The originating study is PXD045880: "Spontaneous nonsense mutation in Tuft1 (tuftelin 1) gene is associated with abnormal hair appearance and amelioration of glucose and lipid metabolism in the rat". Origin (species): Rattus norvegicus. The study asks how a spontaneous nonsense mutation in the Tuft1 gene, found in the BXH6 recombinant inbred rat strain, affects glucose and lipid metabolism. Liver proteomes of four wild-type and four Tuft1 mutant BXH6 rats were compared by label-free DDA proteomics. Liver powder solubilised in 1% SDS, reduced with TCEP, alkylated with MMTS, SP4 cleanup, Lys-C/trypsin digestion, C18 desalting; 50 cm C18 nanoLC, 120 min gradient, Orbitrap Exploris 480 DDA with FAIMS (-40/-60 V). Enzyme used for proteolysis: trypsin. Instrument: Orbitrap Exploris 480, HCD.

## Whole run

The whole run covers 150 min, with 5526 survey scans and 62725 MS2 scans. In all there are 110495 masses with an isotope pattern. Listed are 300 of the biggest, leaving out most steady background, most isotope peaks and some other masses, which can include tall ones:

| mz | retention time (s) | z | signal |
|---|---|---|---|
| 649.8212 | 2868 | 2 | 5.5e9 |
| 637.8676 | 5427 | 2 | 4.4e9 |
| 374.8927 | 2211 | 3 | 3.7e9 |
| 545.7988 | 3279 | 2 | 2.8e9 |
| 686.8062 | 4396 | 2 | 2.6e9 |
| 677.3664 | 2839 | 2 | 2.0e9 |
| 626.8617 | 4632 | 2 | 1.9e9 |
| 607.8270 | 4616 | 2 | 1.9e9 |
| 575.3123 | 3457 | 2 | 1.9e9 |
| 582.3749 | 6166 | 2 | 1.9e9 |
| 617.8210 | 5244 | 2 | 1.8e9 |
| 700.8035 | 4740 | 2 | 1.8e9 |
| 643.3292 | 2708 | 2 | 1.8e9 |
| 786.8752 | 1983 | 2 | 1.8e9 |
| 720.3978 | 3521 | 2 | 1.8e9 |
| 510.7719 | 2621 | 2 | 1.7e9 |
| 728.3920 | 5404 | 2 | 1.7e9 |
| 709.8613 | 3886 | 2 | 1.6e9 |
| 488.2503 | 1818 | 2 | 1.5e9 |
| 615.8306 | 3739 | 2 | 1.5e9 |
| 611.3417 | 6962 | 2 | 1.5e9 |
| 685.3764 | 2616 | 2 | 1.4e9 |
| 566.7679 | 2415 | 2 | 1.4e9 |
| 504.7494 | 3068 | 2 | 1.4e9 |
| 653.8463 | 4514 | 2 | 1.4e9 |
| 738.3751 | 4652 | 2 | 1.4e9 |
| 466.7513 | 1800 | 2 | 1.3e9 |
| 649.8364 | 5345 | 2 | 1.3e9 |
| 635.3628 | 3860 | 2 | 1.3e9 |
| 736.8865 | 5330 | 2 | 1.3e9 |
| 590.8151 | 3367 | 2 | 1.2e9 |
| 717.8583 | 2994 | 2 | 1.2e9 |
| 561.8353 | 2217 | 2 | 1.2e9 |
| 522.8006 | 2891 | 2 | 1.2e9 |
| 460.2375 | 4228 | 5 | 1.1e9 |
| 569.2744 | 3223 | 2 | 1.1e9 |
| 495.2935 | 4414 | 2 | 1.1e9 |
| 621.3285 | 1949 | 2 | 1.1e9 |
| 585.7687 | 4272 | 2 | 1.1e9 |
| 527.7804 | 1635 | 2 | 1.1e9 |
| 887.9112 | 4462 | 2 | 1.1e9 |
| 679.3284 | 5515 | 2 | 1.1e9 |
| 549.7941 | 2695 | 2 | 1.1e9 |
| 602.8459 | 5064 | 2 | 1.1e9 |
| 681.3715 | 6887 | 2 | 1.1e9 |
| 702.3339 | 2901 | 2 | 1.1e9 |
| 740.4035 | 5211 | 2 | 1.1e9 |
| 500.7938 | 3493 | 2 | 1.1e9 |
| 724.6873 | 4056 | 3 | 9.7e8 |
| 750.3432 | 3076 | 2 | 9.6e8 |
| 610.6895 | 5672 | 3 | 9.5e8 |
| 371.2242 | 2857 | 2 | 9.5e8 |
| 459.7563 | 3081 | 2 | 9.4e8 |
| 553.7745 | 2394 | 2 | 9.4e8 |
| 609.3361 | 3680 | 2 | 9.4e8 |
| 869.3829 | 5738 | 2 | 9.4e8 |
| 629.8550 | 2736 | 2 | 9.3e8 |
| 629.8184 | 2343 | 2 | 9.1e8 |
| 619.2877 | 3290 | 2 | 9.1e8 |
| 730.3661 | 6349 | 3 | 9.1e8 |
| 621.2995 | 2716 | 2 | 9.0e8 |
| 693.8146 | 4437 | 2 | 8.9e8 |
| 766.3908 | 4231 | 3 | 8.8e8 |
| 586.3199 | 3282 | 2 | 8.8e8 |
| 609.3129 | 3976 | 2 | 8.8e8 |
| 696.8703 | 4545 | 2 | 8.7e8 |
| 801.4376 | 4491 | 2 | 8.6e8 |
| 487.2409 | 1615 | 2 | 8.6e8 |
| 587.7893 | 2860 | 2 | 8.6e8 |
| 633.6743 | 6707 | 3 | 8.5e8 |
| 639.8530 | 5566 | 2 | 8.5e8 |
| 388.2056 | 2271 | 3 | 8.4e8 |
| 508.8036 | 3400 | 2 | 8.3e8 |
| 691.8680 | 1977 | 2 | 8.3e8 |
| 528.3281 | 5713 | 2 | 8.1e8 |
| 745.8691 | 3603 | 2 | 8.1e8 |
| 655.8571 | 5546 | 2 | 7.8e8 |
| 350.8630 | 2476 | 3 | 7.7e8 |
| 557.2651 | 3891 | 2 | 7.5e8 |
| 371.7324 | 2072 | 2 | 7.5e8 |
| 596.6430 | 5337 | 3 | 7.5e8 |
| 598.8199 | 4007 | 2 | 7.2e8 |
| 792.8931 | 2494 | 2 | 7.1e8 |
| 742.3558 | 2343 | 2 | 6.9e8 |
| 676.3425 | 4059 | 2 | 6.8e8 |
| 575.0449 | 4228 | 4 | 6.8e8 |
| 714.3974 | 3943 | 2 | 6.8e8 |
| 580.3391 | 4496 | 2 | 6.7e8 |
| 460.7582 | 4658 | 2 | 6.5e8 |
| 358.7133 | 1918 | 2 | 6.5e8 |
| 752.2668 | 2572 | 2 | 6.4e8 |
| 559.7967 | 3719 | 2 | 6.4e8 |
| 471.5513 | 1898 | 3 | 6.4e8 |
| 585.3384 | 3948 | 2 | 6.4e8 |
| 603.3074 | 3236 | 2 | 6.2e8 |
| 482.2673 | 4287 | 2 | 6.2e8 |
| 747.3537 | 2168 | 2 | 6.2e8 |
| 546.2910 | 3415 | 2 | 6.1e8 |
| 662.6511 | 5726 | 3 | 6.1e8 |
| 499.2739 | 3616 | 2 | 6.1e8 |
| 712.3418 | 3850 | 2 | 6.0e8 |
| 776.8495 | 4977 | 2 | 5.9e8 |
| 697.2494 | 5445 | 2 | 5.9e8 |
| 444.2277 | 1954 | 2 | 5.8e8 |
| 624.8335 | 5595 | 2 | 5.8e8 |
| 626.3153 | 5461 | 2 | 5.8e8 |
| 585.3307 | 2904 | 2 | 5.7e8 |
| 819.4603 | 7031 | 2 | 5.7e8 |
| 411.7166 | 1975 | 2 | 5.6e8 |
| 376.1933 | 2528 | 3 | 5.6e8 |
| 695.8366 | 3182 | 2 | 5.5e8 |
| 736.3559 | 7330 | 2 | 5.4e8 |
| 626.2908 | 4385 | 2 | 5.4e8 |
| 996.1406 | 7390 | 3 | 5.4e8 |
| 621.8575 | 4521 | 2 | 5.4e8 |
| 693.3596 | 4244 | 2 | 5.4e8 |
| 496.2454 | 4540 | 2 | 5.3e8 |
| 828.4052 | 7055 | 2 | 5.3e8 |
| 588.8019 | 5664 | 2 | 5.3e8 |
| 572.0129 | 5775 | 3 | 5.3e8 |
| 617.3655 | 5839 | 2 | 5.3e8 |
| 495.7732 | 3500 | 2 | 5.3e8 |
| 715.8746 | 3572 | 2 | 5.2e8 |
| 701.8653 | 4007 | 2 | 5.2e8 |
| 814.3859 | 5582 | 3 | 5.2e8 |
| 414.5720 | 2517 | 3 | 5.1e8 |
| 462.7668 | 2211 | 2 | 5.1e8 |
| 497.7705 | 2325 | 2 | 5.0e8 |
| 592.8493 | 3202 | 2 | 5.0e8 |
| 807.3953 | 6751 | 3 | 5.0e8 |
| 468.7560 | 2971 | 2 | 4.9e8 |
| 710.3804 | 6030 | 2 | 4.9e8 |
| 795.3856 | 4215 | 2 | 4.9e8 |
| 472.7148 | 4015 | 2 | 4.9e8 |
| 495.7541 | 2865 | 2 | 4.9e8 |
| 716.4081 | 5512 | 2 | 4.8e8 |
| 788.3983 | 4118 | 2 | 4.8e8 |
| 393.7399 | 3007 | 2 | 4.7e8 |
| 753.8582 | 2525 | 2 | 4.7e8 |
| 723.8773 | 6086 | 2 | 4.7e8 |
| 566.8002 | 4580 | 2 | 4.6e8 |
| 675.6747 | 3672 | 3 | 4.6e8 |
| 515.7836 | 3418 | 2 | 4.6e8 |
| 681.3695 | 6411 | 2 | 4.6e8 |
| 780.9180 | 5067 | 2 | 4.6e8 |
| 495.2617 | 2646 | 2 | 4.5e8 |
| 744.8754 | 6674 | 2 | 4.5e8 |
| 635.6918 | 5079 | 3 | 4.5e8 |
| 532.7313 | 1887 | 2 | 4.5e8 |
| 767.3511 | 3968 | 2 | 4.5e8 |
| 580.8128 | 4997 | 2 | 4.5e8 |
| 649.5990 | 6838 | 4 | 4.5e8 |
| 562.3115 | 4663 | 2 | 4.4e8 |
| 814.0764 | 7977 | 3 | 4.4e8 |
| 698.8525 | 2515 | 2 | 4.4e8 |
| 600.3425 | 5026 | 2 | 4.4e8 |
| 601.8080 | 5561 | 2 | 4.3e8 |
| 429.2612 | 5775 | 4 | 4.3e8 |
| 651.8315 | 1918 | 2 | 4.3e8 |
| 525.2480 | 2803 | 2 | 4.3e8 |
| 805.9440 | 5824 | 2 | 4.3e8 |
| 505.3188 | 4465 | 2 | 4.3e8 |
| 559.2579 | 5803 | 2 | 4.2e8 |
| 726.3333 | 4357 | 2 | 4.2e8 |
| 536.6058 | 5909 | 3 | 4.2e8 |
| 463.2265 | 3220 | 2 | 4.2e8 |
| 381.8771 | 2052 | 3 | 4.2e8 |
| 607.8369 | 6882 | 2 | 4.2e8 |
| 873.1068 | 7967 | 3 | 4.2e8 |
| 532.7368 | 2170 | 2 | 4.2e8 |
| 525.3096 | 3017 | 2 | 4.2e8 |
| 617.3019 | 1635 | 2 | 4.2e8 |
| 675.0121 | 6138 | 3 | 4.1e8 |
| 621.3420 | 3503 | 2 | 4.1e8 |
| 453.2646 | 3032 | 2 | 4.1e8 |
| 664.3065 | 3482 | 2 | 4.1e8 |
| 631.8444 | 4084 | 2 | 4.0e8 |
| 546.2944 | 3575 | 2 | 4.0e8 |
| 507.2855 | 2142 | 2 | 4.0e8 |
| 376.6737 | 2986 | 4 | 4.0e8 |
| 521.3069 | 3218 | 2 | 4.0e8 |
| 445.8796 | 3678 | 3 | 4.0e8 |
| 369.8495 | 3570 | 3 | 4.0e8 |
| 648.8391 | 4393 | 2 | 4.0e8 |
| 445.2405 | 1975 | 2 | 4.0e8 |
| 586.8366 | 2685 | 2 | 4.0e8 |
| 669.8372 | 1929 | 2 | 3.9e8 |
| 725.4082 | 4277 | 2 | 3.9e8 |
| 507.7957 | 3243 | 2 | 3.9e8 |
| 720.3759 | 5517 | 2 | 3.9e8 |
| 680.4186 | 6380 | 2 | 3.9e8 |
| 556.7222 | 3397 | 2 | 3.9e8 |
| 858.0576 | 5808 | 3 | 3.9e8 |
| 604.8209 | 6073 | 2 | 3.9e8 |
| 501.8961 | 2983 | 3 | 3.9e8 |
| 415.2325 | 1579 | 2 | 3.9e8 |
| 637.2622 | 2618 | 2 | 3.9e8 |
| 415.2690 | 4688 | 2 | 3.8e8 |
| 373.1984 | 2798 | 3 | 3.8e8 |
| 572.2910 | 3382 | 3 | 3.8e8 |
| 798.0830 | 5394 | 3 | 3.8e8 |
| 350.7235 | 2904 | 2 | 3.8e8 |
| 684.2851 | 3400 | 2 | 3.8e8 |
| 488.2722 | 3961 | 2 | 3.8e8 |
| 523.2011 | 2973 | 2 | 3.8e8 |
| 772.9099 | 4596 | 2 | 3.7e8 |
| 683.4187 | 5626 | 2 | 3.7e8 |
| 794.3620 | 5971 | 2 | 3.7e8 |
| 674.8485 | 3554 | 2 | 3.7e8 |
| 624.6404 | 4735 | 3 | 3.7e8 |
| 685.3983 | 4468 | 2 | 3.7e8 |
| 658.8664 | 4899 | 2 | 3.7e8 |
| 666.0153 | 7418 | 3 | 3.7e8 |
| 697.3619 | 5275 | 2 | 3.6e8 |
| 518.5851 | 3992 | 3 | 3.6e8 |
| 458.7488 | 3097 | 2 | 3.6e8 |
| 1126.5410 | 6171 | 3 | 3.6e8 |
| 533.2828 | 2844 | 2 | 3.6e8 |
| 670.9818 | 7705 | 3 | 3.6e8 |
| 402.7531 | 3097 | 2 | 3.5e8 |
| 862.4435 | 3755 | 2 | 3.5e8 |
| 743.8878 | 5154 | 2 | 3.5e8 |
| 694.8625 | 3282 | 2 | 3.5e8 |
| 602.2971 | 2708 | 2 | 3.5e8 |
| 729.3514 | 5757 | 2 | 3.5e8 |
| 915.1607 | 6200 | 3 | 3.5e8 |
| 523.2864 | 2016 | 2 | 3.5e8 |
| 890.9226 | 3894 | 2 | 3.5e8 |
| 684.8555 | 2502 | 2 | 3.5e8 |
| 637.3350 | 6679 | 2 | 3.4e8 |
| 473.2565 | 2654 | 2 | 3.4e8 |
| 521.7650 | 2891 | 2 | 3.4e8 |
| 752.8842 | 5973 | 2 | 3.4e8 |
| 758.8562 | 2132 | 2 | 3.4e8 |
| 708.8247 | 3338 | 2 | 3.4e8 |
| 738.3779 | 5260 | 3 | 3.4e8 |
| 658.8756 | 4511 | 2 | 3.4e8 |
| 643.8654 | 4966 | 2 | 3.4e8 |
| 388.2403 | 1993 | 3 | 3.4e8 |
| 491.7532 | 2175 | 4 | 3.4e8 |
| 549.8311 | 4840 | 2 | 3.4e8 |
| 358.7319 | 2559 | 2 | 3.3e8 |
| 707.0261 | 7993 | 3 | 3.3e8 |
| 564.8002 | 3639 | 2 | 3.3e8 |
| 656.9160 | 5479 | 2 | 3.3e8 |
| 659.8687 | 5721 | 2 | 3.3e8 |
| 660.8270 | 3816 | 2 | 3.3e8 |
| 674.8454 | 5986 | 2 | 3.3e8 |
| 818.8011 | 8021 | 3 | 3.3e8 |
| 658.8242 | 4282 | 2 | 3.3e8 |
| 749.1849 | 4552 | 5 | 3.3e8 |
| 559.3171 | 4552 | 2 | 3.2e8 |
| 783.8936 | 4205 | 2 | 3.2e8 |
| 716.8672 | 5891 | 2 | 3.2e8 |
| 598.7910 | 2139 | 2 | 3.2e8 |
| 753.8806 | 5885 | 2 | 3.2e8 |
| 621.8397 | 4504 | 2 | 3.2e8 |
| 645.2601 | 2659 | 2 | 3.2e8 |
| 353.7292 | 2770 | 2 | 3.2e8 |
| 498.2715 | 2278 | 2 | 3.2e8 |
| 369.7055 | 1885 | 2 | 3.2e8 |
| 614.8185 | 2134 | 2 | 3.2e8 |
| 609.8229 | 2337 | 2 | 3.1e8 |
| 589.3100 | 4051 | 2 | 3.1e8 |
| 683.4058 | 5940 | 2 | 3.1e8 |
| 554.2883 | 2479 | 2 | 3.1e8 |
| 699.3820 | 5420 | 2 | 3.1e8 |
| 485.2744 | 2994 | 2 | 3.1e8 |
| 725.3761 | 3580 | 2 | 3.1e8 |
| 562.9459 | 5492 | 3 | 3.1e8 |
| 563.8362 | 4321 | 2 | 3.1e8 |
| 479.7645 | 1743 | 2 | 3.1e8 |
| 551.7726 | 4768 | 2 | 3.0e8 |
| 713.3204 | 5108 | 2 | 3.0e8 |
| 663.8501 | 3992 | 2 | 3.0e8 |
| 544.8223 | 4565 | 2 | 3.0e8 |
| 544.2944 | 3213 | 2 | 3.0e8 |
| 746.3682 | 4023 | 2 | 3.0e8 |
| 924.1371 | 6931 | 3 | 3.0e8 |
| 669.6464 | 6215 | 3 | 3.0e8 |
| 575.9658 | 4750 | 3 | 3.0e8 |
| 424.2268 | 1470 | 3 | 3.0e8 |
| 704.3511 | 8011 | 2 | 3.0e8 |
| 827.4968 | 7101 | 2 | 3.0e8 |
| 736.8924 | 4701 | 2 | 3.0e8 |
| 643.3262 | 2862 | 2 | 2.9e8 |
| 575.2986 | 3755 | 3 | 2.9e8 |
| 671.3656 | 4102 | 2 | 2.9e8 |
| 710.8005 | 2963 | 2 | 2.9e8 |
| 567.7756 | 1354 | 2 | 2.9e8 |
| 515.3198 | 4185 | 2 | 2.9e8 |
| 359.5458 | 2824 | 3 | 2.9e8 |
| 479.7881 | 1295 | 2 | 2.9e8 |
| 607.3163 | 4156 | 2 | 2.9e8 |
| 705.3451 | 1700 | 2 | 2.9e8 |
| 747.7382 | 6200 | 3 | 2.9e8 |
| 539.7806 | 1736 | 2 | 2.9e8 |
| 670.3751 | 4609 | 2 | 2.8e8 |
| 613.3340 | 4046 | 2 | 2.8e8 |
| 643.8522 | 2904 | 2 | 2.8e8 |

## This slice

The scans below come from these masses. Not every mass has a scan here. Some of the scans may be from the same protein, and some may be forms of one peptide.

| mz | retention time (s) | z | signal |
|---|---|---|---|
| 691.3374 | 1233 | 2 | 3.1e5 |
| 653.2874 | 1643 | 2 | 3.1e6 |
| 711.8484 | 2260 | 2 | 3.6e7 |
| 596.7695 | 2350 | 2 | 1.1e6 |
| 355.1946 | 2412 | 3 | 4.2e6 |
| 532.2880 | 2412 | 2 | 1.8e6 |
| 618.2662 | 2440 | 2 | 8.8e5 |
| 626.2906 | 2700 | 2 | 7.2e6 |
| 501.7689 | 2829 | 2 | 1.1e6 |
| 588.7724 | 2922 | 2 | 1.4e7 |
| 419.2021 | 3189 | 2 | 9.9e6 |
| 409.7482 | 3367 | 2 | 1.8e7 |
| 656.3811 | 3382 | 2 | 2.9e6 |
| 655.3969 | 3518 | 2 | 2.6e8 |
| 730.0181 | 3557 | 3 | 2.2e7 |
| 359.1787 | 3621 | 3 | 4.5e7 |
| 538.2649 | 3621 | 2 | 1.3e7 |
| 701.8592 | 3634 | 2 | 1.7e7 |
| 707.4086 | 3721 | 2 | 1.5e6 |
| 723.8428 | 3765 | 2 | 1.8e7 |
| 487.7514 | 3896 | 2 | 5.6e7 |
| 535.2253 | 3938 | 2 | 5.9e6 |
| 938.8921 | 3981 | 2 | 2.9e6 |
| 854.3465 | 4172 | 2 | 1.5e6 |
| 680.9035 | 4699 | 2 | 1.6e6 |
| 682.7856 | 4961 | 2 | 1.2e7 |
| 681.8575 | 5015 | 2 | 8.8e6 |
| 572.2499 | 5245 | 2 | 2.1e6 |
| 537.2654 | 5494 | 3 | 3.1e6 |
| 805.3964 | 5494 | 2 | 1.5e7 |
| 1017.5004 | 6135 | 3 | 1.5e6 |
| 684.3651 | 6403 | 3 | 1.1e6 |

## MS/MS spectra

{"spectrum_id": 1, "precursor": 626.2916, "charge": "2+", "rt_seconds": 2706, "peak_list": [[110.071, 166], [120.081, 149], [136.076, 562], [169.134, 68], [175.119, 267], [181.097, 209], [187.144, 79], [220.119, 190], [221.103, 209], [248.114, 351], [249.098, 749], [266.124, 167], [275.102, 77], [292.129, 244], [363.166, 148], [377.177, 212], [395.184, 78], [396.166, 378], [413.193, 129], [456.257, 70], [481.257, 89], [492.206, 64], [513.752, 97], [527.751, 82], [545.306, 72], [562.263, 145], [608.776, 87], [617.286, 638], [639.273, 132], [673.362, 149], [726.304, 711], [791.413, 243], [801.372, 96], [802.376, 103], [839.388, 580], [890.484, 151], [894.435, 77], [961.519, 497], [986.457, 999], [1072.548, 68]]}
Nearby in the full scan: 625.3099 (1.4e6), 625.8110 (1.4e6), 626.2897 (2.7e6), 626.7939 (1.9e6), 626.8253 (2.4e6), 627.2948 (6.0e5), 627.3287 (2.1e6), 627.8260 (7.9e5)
Ranked matches:
1. QHFISFDSDR | very strong, 99%
Source protein: Sorcin (Sri, A0ABK0LNI2)
Fragment matches: 110.07 immonium H; 120.08 immonium F; 175.12 y1+; 248.11 b2-H2O+; 249.10 b2-NH3+; 266.12 b2+; 377.18 y3+; 395.18 b3-H2O+; 396.17 b3-NH3+; 413.19 b3+; 492.21 y4+; 562.26 y9++; 617.29 parent-H2O++; 639.27 y5+; 726.30 y6+; 839.39 y7+; 986.46 y8+

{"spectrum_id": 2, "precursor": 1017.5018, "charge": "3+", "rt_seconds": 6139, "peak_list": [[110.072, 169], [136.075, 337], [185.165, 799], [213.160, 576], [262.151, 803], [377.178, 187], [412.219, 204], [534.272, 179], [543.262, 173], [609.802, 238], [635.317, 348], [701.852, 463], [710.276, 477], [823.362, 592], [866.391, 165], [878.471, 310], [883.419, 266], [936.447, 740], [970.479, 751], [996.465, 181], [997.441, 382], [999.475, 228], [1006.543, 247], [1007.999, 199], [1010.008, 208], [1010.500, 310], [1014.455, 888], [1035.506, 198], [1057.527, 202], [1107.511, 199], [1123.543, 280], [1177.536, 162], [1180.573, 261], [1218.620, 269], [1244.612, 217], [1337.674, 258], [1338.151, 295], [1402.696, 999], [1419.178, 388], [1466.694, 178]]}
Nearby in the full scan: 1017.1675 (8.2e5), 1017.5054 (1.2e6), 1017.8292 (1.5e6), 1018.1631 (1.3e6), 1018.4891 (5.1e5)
Ranked matches:
1. ENLDPSNLMPPPNQTPSPDQPFALSTSR | strong, 90%
Source protein: Holocytochrome c-type synthase (Hccs, D3ZL85)
Fragment matches: 262.15 y2+; 412.22 int PSNL; 543.26 int PSNLM; 609.80 y11++; 635.32 int PPPNQT; 701.85 y13++; 866.39 b8-NH3+; 878.47 y8+; 883.42 b8+; 970.48 y18++; 997.44 b9-NH3+; 1006.54 y9+; 1010.01 y19-H2O++; 1010.50 y19-NH3++; 1014.46 b9+; 1218.62 y11+; 1402.70 y13+

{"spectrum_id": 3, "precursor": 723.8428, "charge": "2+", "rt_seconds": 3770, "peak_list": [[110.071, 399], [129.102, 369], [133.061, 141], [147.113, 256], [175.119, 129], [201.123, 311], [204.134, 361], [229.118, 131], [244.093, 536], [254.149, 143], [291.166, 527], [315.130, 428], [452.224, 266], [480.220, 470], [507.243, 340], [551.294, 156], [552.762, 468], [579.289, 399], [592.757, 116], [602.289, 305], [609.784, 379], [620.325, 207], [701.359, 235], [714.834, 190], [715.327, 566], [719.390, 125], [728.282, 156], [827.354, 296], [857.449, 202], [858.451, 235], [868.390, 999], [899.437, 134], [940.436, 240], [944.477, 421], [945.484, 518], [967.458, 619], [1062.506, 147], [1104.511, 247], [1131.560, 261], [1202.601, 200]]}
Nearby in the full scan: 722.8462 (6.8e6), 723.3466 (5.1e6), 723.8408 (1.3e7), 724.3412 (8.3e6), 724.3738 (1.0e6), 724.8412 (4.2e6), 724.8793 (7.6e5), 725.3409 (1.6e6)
Ranked matches:
1. DLNHVC[Methylthio]VISESGK | very strong, 99%
Source protein: Hypoxanthine-guanine phosphoribosyltransferase (Hprt1, P27605)
Fragment matches: 110.07 immonium H; 129.10 y1-H2O+; 147.11 y1+; 201.12 a2+; 204.13 y2+; 229.12 b2+; 291.17 y3+; 452.22 a4+; 480.22 b4+; 507.24 y5+; 551.29 a5+; 552.76 y10++; 579.29 b5+; 609.78 y11++; 620.33 y6+; 714.83 parent-H2O++; 715.33 parent-NH3++; 719.39 y7+; 728.28 b6+; 827.35 b7+; 868.39 y8+; 940.44 b8+; 967.46 y9+; 1104.51 y10+
Looks chimeric with: DQAWSGVVGGPTDR/2 at m/z 722.85, with 175.12 y1+; 244.09 b2+; 315.13 b3+; 602.29 y6+; 701.36 y7+; 857.45 y9+; 944.48 y10+

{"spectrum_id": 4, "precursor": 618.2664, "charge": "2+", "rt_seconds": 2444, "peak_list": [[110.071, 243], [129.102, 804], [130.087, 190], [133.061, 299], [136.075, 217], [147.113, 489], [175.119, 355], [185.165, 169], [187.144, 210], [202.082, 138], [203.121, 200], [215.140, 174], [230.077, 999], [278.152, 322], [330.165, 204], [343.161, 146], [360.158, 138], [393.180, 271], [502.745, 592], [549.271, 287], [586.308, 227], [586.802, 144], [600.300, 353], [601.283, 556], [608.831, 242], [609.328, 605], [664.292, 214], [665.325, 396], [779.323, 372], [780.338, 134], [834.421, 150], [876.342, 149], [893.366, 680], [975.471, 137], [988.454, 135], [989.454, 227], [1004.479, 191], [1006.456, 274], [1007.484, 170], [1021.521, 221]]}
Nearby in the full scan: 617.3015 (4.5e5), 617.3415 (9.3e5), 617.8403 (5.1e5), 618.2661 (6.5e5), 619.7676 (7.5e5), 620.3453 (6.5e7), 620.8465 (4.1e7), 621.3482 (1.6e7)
Ranked matches:
1. DNLNDDGVDMK | very strong, 99%
Source protein: Tyrosine-protein kinase Lyn (Lyn, Q07014)
Fragment matches: 129.10 y1-H2O+; 130.09 y1-NH3+; 147.11 y1+; 202.08 a2+; 230.08 b2+; 278.15 y2+; 343.16 b3+; 393.18 y3+; 549.27 y5+; 664.29 y6+; 779.32 y7+; 876.34 y8-NH3+; 893.37 y8+; 1006.46 y9+

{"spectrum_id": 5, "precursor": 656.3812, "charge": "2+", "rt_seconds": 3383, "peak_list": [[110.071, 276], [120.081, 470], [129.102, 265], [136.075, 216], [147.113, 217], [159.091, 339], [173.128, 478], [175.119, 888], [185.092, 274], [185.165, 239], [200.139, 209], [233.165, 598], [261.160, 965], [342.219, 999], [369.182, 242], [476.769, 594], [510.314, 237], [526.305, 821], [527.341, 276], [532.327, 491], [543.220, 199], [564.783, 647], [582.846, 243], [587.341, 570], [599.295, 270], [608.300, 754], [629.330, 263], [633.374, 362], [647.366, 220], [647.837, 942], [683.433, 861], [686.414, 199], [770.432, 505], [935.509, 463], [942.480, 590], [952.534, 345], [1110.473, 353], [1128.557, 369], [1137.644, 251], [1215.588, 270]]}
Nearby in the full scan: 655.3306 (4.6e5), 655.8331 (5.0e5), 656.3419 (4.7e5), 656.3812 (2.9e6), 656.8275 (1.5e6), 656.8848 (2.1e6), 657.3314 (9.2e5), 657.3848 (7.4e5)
Ranked matches:
1. FLVGPDGVPVRR | very strong, 99%
Source protein: Glutathione peroxidase 1 (Gpx1, P04041)
Fragment matches: 120.08 immonium F; 175.12 y1+; 233.17 a2+; 261.16 b2+; 342.22 y6++; 476.77 y9++; 510.31 y4-NH3+; 526.31 y10++; 527.34 y4+; 582.85 y11++; 629.33 b6+; 683.43 y6+; 935.51 y9-NH3+; 952.53 y9+; 1137.64 b11+

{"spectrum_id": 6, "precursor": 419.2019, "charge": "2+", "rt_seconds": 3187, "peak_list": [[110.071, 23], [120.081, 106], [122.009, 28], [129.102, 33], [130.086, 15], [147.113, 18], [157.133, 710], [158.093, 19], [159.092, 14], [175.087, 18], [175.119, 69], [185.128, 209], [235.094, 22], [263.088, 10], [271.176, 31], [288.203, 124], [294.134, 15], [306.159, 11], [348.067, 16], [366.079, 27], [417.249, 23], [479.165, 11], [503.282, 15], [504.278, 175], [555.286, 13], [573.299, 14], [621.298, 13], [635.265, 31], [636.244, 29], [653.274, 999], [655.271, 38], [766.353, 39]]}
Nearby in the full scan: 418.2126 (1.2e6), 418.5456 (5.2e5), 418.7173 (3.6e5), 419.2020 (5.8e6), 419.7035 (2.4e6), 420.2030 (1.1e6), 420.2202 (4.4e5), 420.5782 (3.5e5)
Ranked matches:
1. ALC[Methylthio]SELR | very strong, 99%
Source protein: Mannose-binding protein A (Mbl1, P19999)
Fragment matches: 157.13 a2+; 158.09 y1-NH3+; 175.12 y1+; 185.13 b2+; 235.09 int LC[Methylthio]-CO; 263.09 int LC[Methylthio]; 271.18 y2-NH3+; 288.20 y2+; 348.07 int C[Methylthio]SE-H2O; 366.08 int C[Methylthio]SE; 417.25 y3+; 479.17 int LC[Methylthio]SE; 504.28 y4+; 635.27 y5-H2O+; 636.24 y5-NH3+; 653.27 y5+; 766.35 y6+

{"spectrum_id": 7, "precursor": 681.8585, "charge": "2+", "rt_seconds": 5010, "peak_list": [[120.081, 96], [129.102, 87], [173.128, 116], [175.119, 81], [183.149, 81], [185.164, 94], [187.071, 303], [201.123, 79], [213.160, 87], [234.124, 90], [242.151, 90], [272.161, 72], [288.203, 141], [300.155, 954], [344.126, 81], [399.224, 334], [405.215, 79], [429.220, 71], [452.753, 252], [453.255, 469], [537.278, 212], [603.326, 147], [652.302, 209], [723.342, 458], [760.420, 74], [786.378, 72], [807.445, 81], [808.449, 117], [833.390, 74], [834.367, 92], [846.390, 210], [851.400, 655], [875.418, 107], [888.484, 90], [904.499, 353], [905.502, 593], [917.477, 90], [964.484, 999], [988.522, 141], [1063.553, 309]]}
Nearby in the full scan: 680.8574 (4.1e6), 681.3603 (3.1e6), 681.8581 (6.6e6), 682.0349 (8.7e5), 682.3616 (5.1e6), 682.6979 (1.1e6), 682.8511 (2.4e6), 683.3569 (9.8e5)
Ranked matches:
1. DALVLQADAFSGR | very strong, 99%
Source protein: unspecific monooxygenase (Cyp2t1, E9PSZ7)
Fragment matches: 120.08 immonium F; 175.12 y1+; 185.16 int LV-CO; 187.07 b2+; 213.16 int LV; 242.15 int LQ; 272.16 a3+; 300.16 b3+; 399.22 b4+; 537.28 y5+; 652.30 y6+; 723.34 y7+; 833.39 y8-H2O+; 834.37 y8-NH3+; 851.40 y8+; 964.48 y9+; 1063.55 y10+

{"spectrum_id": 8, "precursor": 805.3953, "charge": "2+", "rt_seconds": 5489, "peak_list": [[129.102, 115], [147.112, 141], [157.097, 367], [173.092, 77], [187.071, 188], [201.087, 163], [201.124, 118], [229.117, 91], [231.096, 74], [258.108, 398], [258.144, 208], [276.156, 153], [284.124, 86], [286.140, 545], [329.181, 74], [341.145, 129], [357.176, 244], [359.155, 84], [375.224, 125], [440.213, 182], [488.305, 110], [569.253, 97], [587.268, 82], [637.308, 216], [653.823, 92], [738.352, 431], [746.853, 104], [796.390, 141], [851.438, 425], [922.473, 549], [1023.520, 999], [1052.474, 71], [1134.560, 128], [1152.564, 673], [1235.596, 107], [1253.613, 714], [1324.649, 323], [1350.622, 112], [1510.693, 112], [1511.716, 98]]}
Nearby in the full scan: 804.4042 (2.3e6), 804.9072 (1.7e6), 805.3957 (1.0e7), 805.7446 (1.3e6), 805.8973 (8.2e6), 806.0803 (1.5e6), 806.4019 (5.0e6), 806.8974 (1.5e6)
Ranked matches:
1. VGEATETALTC[Methylthio]LVEK | very strong, 99%
Source protein: Sarcoplasmic/endoplasmic reticulum calcium ATPase 2 (Atp2a2, P11507) (or a close relative)
Fragment matches: 129.10 a2+; 147.11 y1+; 157.10 b2+; 173.09 int AT; 187.07 int GE; 201.09 int EA; 201.12 int VE-CO; 229.12 int VE; 231.10 int TE; 258.11 int GEA; 258.14 a3+; 276.16 y2+; 286.14 b3+; 329.18 a4+; 357.18 b4+; 359.16 int GEAT; 375.22 y3+; 440.21 b5-H2O+; 488.31 y4+; 569.25 b6-H2O+; 587.27 b6+; 637.31 y5+; 653.82 y12-H2O++; 738.35 y6+; 746.85 y14-H2O++; 796.39 parent-H2O++; 851.44 y7+; 922.47 y8+; 1023.52 y9+; 1134.56 y10-H2O+; 1152.56 y10+; 1235.60 y11-H2O+; 1253.61 y11+; 1324.65 y12+

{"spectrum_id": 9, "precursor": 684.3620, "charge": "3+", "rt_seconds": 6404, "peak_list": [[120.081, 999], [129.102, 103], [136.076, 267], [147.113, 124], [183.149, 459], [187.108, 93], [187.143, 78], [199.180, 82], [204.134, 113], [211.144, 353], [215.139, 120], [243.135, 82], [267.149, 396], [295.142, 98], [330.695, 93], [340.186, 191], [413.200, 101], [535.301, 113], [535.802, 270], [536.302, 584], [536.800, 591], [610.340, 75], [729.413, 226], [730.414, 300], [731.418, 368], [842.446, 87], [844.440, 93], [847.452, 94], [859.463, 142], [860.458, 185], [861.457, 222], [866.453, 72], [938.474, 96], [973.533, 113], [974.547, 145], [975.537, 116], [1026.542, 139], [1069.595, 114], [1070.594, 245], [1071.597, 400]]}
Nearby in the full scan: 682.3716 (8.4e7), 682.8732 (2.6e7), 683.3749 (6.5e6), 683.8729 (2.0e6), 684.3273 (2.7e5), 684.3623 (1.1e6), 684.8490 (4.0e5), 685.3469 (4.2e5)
Ranked matches:
1. HAPGLIAALAYETASFYQK | weak, 55%
Source protein: BRO1 domain-containing protein BROX (Brox, Q4V8K5), if the peptide is right
Fragment matches: 120.08 immonium F; 129.10 y1-H2O+; 136.08 immonium Y; 147.11 y1+; 330.70 b7++; 731.42 b8+

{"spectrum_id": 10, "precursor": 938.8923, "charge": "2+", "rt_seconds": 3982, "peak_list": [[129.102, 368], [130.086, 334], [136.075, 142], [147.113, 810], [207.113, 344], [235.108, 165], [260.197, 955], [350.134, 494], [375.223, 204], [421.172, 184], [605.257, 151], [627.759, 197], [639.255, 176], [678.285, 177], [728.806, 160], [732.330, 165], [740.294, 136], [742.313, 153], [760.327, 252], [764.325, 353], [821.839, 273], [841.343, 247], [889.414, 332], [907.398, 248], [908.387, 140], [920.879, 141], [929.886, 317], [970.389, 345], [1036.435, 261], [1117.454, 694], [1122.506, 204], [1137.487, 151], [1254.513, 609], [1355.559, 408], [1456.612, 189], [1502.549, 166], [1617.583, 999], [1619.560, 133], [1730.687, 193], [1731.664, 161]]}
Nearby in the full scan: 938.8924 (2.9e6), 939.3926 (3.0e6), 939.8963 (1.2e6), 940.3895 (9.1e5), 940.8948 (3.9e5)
Ranked matches:
1. AYDATTHFETTC[Methylthio]DDIK | very strong, 99%
Source protein: Rab GDP dissociation inhibitor beta (Gdi2, P50399)
Fragment matches: 129.10 y1-H2O+; 130.09 y1-NH3+; 136.08 immonium Y; 147.11 y1+; 207.11 a2+; 235.11 b2+; 260.20 y2+; 350.13 b3+; 375.22 y3+; 421.17 b4+; 605.26 b6-H2O+; 627.76 y10++; 678.29 y11++; 728.81 y12++; 732.33 a7+; 740.29 y6+; 742.31 b7-H2O+; 760.33 b7+; 764.33 y13++; 821.84 y14++; 841.34 y7+; 907.40 b8+; 929.89 parent-H2O++; 970.39 y8+; 1036.44 b9+; 1117.45 y9+; 1137.49 b10+; 1254.51 y10+; 1355.56 y11+; 1456.61 y12+; 1502.55 b13+; 1617.58 b14+

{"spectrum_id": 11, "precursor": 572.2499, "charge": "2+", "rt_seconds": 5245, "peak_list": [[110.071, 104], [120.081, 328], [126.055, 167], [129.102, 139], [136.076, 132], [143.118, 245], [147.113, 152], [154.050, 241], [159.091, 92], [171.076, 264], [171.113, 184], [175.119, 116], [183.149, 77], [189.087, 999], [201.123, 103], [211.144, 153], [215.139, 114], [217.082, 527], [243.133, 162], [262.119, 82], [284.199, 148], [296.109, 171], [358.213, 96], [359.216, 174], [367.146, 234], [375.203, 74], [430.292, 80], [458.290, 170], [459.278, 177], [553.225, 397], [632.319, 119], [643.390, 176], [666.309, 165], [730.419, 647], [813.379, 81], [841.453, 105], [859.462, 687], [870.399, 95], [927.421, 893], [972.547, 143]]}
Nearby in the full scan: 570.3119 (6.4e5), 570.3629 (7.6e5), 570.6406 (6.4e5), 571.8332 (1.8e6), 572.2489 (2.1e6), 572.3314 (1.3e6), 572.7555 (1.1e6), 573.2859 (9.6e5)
Ranked matches:
1. SEGGFIWAC[Methylthio]K | very strong, 99%
Source protein: Isocitrate dehydrogenase [NADP] cytoplasmic (Idh1, P41562)
Fragment matches: 120.08 immonium F; 129.10 y1-H2O+; 147.11 y1+; 159.09 immonium W; 189.09 a2+; 217.08 b2+; 262.12 int GGF; 296.11 y2+; 367.15 y3+; 375.20 int GGFI; 553.23 y4+; 666.31 y5+; 813.38 y6+; 870.40 y7+; 927.42 y8+
Looks chimeric with: GLIESALNLGR/2 at m/z 571.83, with 171.11 b2+; 175.12 y1+; 284.20 b3+; 643.39 y6+; 730.42 y7+; 859.46 y8+; 972.55 y9+

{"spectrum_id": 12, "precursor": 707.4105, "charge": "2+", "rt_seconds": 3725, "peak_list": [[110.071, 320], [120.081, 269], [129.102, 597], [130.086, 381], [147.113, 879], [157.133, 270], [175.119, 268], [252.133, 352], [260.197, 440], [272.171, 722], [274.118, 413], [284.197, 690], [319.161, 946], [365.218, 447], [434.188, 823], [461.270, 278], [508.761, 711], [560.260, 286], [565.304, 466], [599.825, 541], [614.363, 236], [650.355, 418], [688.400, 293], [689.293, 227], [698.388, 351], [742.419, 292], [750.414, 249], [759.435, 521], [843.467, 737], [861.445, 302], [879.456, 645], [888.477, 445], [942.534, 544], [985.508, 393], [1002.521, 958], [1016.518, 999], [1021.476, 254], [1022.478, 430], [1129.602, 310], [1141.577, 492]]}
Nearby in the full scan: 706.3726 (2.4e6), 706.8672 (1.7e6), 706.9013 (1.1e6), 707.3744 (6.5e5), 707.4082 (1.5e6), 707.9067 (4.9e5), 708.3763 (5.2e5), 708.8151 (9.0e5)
Ranked matches:
1. LASSLVTQAPISAR | strong, 90%
Source protein: TELO2-interacting protein 1 homolog (Tti1, A6JWU6)
Fragment matches: 157.13 a2+; 175.12 y1+; 614.36 y6+; 742.42 y7+; 843.47 y8+; 942.53 y9+

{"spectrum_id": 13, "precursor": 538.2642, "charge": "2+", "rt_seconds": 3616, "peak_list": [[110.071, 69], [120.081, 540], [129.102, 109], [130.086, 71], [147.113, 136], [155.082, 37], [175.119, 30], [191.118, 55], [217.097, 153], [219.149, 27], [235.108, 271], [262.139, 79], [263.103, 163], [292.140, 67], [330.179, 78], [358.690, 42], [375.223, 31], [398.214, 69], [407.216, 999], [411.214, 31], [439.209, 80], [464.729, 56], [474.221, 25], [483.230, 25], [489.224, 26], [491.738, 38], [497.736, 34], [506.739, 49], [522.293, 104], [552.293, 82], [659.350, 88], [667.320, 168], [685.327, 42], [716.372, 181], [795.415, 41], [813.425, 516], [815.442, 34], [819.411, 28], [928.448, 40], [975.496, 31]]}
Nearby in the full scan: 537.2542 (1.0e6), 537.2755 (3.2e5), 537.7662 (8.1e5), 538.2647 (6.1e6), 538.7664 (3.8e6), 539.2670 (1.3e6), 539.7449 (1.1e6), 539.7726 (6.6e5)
Ranked matches:
1. FDPGHFLDK | very strong, 99%
Source protein: Cytochrome P450 2C23 (Cyp2c23, P24470)
Fragment matches: 110.07 immonium H; 120.08 immonium F; 129.10 y1-H2O+; 130.09 y1-NH3+; 147.11 y1+; 155.08 int PG; 235.11 a2+; 262.14 y2+; 263.10 b2+; 292.14 int PGH; 330.18 y5++; 358.69 y6++; 375.22 y3+; 398.21 y7-H2O++; 407.22 y7++; 439.21 int PGHF; 464.73 y8++; 522.29 y4+; 552.29 int PGHFL; 659.35 y5+; 667.32 int PGHFLD; 716.37 y6+; 795.42 y7-H2O+; 813.43 y7+; 928.45 y8+

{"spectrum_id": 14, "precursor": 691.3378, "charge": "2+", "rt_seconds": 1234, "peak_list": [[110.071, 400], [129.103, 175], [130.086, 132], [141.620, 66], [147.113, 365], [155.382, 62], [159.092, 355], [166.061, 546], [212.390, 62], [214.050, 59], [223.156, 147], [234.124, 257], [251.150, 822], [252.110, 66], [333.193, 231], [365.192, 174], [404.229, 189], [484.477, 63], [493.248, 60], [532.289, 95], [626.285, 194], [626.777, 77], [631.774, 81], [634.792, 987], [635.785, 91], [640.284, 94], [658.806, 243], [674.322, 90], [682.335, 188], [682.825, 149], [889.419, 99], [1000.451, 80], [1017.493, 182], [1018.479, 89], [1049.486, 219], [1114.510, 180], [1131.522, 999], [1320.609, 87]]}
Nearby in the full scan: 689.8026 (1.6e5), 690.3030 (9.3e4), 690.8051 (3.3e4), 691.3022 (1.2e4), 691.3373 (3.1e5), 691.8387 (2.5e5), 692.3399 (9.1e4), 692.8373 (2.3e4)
Ranked matches:
1. IHNQNNEQAWK | very strong, 99%
Source protein: Holocytochrome c-type synthase (Hccs, D3ZL85)
Fragment matches: 110.07 immonium H; 129.10 y1-H2O+; 130.09 y1-NH3+; 147.11 y1+; 159.09 immonium W; 223.16 a2+; 251.15 b2+; 252.11 int HN; 333.19 y2+; 365.19 b3+; 404.23 y3+; 493.25 b4+; 532.29 y4+; 626.29 y10-NH3++; 634.79 y10++; 682.34 parent-H2O++; 682.83 parent-NH3++; 889.42 y7+; 1000.45 y8-NH3+; 1049.49 b9+; 1131.52 y9+

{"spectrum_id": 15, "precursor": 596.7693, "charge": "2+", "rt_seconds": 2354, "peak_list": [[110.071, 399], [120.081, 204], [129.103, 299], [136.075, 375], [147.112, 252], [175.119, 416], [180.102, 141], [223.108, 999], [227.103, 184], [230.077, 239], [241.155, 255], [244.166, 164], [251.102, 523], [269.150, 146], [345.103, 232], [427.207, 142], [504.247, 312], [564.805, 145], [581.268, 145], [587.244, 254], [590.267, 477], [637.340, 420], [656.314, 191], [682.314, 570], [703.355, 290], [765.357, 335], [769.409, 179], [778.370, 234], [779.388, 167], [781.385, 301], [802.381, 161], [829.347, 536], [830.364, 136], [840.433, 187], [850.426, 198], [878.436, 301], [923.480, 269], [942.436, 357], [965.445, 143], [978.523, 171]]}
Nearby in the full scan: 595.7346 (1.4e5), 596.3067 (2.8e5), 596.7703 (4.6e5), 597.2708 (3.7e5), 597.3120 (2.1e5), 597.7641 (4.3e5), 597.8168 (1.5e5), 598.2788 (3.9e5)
Ranked matches:
1. SYLM[Oxidation]TNYER | very strong, 99%
Source protein: gamma-glutamylcyclotransferase (Ggct, D3ZPV8)
Fragment matches: 136.08 immonium Y; 175.12 y1+; 223.11 a2+; 251.10 b2+; 581.27 y4+; 682.31 y5+; 829.35 y6+; 878.44 y7-CH4SO+; 942.44 y7+

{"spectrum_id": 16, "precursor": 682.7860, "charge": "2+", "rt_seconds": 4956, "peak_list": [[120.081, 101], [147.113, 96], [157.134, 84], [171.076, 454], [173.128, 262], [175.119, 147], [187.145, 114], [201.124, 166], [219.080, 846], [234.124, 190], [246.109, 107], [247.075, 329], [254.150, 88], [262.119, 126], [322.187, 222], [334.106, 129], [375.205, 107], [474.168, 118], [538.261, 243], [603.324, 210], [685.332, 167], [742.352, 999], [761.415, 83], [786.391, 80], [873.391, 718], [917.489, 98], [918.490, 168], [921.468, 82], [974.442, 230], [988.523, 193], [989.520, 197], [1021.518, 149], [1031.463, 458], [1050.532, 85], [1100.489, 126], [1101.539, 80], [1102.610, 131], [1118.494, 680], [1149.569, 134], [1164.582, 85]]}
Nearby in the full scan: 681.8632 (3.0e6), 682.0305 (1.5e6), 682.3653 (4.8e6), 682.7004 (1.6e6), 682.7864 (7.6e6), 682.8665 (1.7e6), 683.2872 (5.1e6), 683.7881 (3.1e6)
Ranked matches:
1. DMSGTMGFSEFR | very strong, 99%
Source protein: Sorcin (Sri, A0ABK0LNI2)
Fragment matches: 120.08 immonium F; 175.12 y1+; 219.08 a2+; 246.11 int SGT; 247.08 b2+; 322.19 y2+; 334.11 b3+; 474.17 b5-H2O+; 538.26 y4+; 685.33 y5+; 742.35 y6+; 873.39 y7+; 974.44 y8+; 1031.46 y9+; 1100.49 y10-H2O+; 1118.49 y10+

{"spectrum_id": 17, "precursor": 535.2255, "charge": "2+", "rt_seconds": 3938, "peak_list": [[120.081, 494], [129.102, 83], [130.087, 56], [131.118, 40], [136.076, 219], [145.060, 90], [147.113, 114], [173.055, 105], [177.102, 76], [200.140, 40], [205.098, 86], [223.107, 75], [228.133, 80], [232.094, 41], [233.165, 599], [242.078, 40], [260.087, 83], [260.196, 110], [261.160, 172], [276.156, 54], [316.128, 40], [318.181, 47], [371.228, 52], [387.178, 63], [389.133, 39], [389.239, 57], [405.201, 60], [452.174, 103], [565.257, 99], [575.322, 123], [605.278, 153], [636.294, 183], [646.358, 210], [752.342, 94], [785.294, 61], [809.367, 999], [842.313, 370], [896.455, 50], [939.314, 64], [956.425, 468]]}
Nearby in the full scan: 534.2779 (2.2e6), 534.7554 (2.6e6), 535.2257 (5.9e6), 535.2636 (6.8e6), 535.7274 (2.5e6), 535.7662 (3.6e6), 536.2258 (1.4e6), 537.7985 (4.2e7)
Ranked matches:
1. INGC[Methylthio]AIQC[Methylthio]R | very strong, 99%
Source protein: Pyruvate carboxylase, mitochondrial (Pc, P52873)
Fragment matches: 200.14 a2+; 228.13 b2+; 452.17 y3+; 565.26 y4+; 636.29 y5+; 785.29 y6+; 842.31 y7+
Looks chimeric with: IFGFAEEEK/2 at m/z 535.27, with 147.11 y1+; 261.16 b2+; 276.16 y2+; 318.18 b3+; 605.28 y5+; 752.34 y6+; 809.37 y7+

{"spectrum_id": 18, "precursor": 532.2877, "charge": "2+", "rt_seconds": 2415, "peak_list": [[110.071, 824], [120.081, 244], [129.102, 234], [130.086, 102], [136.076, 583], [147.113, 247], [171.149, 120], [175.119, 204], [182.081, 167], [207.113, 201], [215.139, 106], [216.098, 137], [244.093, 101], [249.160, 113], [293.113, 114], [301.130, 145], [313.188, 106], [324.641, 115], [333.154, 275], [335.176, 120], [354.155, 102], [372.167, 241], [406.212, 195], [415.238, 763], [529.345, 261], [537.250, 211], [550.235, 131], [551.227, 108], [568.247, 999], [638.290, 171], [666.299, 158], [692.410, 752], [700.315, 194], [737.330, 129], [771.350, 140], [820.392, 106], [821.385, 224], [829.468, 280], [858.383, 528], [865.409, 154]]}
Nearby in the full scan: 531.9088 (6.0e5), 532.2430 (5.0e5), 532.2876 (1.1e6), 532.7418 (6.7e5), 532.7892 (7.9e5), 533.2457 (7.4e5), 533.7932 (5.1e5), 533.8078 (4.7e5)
Ranked matches:
1. AYHYLQLR | very strong, 98%
Source protein: Cytochrome c oxidase assembly protein COX14 (Cox14, Q5XFV8)
Fragment matches: 110.07 immonium H; 136.08 immonium Y; 175.12 y1+; 207.11 a2+; 301.13 int YH; 354.16 b3-H2O+; 372.17 b3+; 415.24 y6++; 529.35 y4+; 692.41 y5+; 829.47 y6+

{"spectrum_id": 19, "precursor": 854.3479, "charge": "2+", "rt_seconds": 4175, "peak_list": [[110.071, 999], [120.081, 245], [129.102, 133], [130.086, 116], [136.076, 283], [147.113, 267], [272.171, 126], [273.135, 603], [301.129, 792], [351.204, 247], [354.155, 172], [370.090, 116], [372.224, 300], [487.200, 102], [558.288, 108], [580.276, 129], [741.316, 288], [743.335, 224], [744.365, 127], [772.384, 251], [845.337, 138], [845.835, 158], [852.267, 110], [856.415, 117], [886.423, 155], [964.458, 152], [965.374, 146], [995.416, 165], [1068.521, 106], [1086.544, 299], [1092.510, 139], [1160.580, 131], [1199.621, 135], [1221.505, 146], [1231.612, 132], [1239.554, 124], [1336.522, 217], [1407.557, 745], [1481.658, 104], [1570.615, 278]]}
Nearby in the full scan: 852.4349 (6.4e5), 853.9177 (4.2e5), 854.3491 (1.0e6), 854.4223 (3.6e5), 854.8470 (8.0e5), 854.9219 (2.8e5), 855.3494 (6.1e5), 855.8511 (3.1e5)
Ranked matches:
1. HYADC[Methylthio]SEIYNDGFK | very strong, 99%
Source protein: Fibrinogen-like protein 1 (Fgl1, Q5M8C6)
Fragment matches: 110.07 immonium H; 120.08 immonium F; 129.10 y1-H2O+; 130.09 y1-NH3+; 136.08 immonium Y; 147.11 y1+; 273.14 a2+; 301.13 b2+; 351.20 y3+; 354.16 b3-H2O+; 487.20 b4+; 580.28 y5+; 743.34 y6+; 845.34 parent-H2O++; 845.84 parent-NH3++; 852.27 b7+; 856.42 y7+; 1221.51 y10+; 1336.52 y11+; 1407.56 y12+; 1570.62 y13+

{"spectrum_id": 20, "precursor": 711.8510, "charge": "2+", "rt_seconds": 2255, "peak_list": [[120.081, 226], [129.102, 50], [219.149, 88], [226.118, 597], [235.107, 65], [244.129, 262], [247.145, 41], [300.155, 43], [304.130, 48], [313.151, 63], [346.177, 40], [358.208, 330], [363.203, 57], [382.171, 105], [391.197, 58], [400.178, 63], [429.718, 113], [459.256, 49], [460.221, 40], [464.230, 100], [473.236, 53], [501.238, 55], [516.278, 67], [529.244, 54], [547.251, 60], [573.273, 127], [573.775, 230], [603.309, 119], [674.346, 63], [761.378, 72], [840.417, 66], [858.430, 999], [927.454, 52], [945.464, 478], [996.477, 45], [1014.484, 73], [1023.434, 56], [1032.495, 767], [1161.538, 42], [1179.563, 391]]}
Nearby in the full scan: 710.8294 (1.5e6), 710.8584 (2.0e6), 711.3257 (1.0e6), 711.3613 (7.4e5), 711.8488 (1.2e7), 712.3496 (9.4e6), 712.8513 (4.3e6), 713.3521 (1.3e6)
Ranked matches:
1. GSVFSSPSASGTPNK | very strong, 99%
Source protein: Non-muscle caldesmon (Cald1, Q62736)
Fragment matches: 120.08 immonium F; 129.10 y1-H2O+; 219.15 int VF-CO; 226.12 b3-H2O+; 235.11 int FS; 244.13 b3+; 247.15 int VF; 313.15 int TPN; 358.21 y3+; 363.20 a4+; 391.20 b4+; 429.72 y9++; 459.26 y4+; 460.22 b5-H2O+; 464.23 y10-H2O++; 473.24 y10++; 516.28 y5+; 547.25 b6-H2O+; 603.31 y6+; 674.35 y7+; 761.38 y8+; 840.42 y9-H2O+; 858.43 y9+; 927.45 y10-H2O+; 945.46 y10+; 1014.48 y11-H2O+; 1032.50 y11+; 1179.56 y12+

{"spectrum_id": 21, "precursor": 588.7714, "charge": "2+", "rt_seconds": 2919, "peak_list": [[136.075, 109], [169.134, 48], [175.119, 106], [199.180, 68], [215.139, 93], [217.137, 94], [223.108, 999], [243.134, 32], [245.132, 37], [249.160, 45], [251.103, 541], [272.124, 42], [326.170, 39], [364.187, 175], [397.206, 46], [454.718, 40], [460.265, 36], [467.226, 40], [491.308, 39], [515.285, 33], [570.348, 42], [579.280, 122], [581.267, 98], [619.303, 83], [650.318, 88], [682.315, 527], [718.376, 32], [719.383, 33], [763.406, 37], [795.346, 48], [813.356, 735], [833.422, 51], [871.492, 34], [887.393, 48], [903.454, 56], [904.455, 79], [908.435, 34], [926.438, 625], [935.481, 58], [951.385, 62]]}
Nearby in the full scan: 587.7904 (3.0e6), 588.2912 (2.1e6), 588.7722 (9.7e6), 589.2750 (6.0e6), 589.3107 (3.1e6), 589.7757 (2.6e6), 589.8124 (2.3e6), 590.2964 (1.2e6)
Compared with scan 15, the neutral mass is about 16.00 Da lighter. Shared peaks include scan 15's b2+, y1+, y4+ and y5+. Shifted by that mass: scan 15's y6+ to 813.36, y7+ to 926.44.
Ranked matches:
1. SYLMTNYER | very strong, 99%
Source protein: gamma-glutamylcyclotransferase (Ggct, D3ZPV8)
Fragment matches: 136.08 immonium Y; 175.12 y1+; 217.14 int LM-CO; 223.11 a2+; 245.13 int LM; 251.10 b2+; 364.19 b3+; 454.72 y7-H2O++; 467.23 y3+; 581.27 y4+; 682.32 y5+; 795.35 y6-H2O+; 813.36 y6+; 908.44 y7-H2O+; 926.44 y7+
Looks chimeric with: EITALAPSTM[Oxidation]K/2 at m/z 589.32, with 243.13 b2+; 579.28 y5+; 650.32 y6+; 763.41 y7+; 935.48 y9+

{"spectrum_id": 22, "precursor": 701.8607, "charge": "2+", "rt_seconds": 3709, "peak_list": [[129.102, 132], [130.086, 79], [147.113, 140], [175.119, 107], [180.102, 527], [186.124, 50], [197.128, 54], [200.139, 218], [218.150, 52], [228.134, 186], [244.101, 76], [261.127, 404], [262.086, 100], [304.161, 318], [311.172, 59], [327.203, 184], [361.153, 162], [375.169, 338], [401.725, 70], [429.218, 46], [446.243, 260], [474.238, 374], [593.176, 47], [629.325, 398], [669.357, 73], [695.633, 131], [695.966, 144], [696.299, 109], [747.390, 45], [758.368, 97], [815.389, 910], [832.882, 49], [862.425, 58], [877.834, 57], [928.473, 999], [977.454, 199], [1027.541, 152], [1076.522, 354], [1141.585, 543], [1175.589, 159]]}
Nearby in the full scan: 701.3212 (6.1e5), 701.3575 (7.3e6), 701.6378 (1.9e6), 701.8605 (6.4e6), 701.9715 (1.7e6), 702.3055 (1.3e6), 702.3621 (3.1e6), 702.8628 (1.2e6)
Ranked matches:
1. NLVVDDEAATSLR | strong, 95%
Source protein: Collagen alpha-1(XIV) chain (Col14a1, A6HRH1)
Fragment matches: 175.12 y1+; 200.14 a2+; 228.13 b2+; 327.20 b3+; 862.43 y8+; 977.45 y9+; 1076.52 y10+; 1175.59 y11+
Looks chimeric with: IM[Oxidation]NVIGEPIDER/2 at m/z 701.36, with 261.13 b2+; 304.16 y2+; 375.17 b3+; 474.24 b4+; 629.33 y5+; 758.37 y6+; 815.39 y7+; 928.47 y8+; 1027.54 y9+; 1141.59 y10+

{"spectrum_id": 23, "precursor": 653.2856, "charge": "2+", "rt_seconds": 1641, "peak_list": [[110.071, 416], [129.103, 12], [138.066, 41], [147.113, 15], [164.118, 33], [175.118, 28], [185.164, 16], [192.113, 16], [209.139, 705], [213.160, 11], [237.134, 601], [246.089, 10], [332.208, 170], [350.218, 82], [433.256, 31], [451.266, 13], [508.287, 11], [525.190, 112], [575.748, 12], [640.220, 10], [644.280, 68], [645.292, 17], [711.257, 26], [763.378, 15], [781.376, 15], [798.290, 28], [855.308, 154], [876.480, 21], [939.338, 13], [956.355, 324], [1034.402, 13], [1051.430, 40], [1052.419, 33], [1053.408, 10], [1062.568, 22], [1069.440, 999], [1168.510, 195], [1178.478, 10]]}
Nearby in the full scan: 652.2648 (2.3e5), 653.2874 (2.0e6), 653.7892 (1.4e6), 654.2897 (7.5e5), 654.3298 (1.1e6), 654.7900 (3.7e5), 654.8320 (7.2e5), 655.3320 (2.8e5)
Ranked matches:
1. HVLTGSADNSC[Methylthio]R | very strong, 99%
Source protein: Eukaryotic translation initiation factor 3 subunit I (Eif3i, B0BNA7)
Fragment matches: 110.07 immonium H; 175.12 y1+; 185.16 int VL-CO; 209.14 a2+; 213.16 int VL; 237.13 b2+; 332.21 b3-H2O+; 350.22 b3+; 433.26 b4-H2O+; 451.27 b4+; 508.29 b5+; 525.19 y4+; 575.75 y11-H2O++; 640.22 y5+; 644.28 parent-H2O++; 711.26 y6+; 763.38 b8-H2O+; 781.38 b8+; 798.29 y7+; 855.31 y8+; 939.34 y9-NH3+; 956.36 y9+; 1051.43 y10-H2O+; 1052.42 y10-NH3+; 1069.44 y10+; 1168.51 y11+

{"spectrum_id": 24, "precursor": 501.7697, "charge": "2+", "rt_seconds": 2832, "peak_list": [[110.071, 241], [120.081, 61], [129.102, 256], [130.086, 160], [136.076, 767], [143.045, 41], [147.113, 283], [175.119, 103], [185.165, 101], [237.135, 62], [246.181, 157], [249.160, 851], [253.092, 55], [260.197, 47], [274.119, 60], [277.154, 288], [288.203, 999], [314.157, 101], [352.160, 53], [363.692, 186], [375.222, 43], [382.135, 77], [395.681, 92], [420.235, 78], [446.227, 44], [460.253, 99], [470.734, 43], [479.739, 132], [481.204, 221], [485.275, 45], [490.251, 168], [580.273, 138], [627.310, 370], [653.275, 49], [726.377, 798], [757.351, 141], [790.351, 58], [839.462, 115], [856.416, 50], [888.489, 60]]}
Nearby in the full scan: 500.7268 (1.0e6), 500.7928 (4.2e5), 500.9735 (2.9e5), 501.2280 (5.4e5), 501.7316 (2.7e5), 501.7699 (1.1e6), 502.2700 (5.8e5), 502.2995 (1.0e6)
Ranked matches:
1. YLVHSPMR | moderate, 65%
Source protein: Receptor-type tyrosine-protein phosphatase N2 (Ptprn2, Q63475), if the peptide is right
Fragment matches: 110.07 immonium H; 136.08 immonium Y; 175.12 y1+; 237.14 int VH; 249.16 a2+; 277.15 b2+; 314.16 y5++; 363.69 y6++; 420.24 y7++; 490.25 y4+; 627.31 y5+; 726.38 y6+; 839.46 y7+

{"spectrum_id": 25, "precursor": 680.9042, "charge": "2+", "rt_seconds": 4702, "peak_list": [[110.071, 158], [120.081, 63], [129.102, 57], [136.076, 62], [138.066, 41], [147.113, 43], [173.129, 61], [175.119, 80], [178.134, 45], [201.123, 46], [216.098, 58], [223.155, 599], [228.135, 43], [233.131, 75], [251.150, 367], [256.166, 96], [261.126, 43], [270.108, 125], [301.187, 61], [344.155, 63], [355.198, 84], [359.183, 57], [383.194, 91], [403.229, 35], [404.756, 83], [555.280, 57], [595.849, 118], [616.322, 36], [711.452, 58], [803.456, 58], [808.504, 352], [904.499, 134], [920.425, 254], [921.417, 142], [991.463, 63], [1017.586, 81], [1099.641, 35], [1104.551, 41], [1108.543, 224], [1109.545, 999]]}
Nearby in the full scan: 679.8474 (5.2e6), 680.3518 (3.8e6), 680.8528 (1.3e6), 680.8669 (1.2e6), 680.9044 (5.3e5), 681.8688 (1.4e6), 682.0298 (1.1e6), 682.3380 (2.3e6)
Ranked matches:
1. VAPGDLPPLVVQR | moderate, 75%
Source protein: Biogenesis of lysosome-related organelles complex 1 subunit 3 (Bloc1s3, D4A3V6), if the peptide is right
Fragment matches: 175.12 y1+; 404.76 y7++; 595.85 y11++; 711.45 y6+; 808.50 y7+

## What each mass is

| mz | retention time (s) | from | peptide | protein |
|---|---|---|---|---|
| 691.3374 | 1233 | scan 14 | IHNQNNEQAWK | Hccs |
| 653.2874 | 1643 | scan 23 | HVLTGSADNSC[Methylthio]R | Eif3i |
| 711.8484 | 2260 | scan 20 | GSVFSSPSASGTPNK | Cald1 |
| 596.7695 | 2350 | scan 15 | SYLM[Oxidation]TNYER | Ggct |
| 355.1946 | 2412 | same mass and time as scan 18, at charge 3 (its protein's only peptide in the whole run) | AYHYLQLR | Cox14 (rests on one peptide) |
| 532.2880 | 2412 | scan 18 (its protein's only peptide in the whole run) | AYHYLQLR | Cox14 (rests on one peptide) |
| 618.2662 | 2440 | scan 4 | DNLNDDGVDMK | Lyn |
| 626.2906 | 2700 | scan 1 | QHFISFDSDR | Sri |
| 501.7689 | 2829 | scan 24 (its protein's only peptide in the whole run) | YLVHSPMR (uncertain) | Ptprn2, if the peptide is right (rests on one peptide) |
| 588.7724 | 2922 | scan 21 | SYLMTNYER | Ggct |
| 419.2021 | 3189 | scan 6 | ALC[Methylthio]SELR | Mbl1 |
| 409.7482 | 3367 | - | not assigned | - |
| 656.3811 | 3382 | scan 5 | FLVGPDGVPVRR | Gpx1 |
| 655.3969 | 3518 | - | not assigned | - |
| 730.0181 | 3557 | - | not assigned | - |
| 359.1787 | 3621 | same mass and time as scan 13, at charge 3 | FDPGHFLDK | Cyp2c23 |
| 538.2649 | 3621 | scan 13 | FDPGHFLDK | Cyp2c23 |
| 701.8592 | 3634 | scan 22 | NLVVDDEAATSLR | Col14a1 |
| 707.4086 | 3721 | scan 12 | LASSLVTQAPISAR | Tti1 |
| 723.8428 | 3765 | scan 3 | DLNHVC[Methylthio]VISESGK | Hprt1 |
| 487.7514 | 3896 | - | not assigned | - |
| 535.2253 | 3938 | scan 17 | INGC[Methylthio]AIQC[Methylthio]R | Pc |
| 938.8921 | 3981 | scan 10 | AYDATTHFETTC[Methylthio]DDIK | Gdi2 |
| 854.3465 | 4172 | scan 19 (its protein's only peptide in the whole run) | HYADC[Methylthio]SEIYNDGFK | Fgl1 (rests on one peptide) |
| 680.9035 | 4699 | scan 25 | VAPGDLPPLVVQR (uncertain) | Bloc1s3, if the peptide is right |
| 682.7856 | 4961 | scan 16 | DMSGTMGFSEFR | Sri |
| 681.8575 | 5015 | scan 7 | DALVLQADAFSGR | Cyp2t1 |
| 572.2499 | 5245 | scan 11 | SEGGFIWAC[Methylthio]K | Idh1 |
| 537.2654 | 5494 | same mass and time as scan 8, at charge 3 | VGEATETALTC[Methylthio]LVEK | Atp2a2 (or a close relative) |
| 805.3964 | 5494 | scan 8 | VGEATETALTC[Methylthio]LVEK | Atp2a2 (or a close relative) |
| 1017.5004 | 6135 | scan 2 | ENLDPSNLMPPPNQTPSPDQPFALSTSR | Hccs |
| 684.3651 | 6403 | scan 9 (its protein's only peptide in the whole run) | HAPGLIAALAYETASFYQK (uncertain) | Brox, if the peptide is right (rests on one peptide) |

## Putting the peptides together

- Scans 1 and 16: 2 peptides of Sorcin (Sri, A0ABK0LNI2). These scans cover residues 125-136 and 147-156 of its 235 residues.
- Scans 2 and 14: 2 peptides of Holocytochrome c-type synthase (Hccs, D3ZL85). These scans cover residues 83-110 and 159-169 of its 274 residues.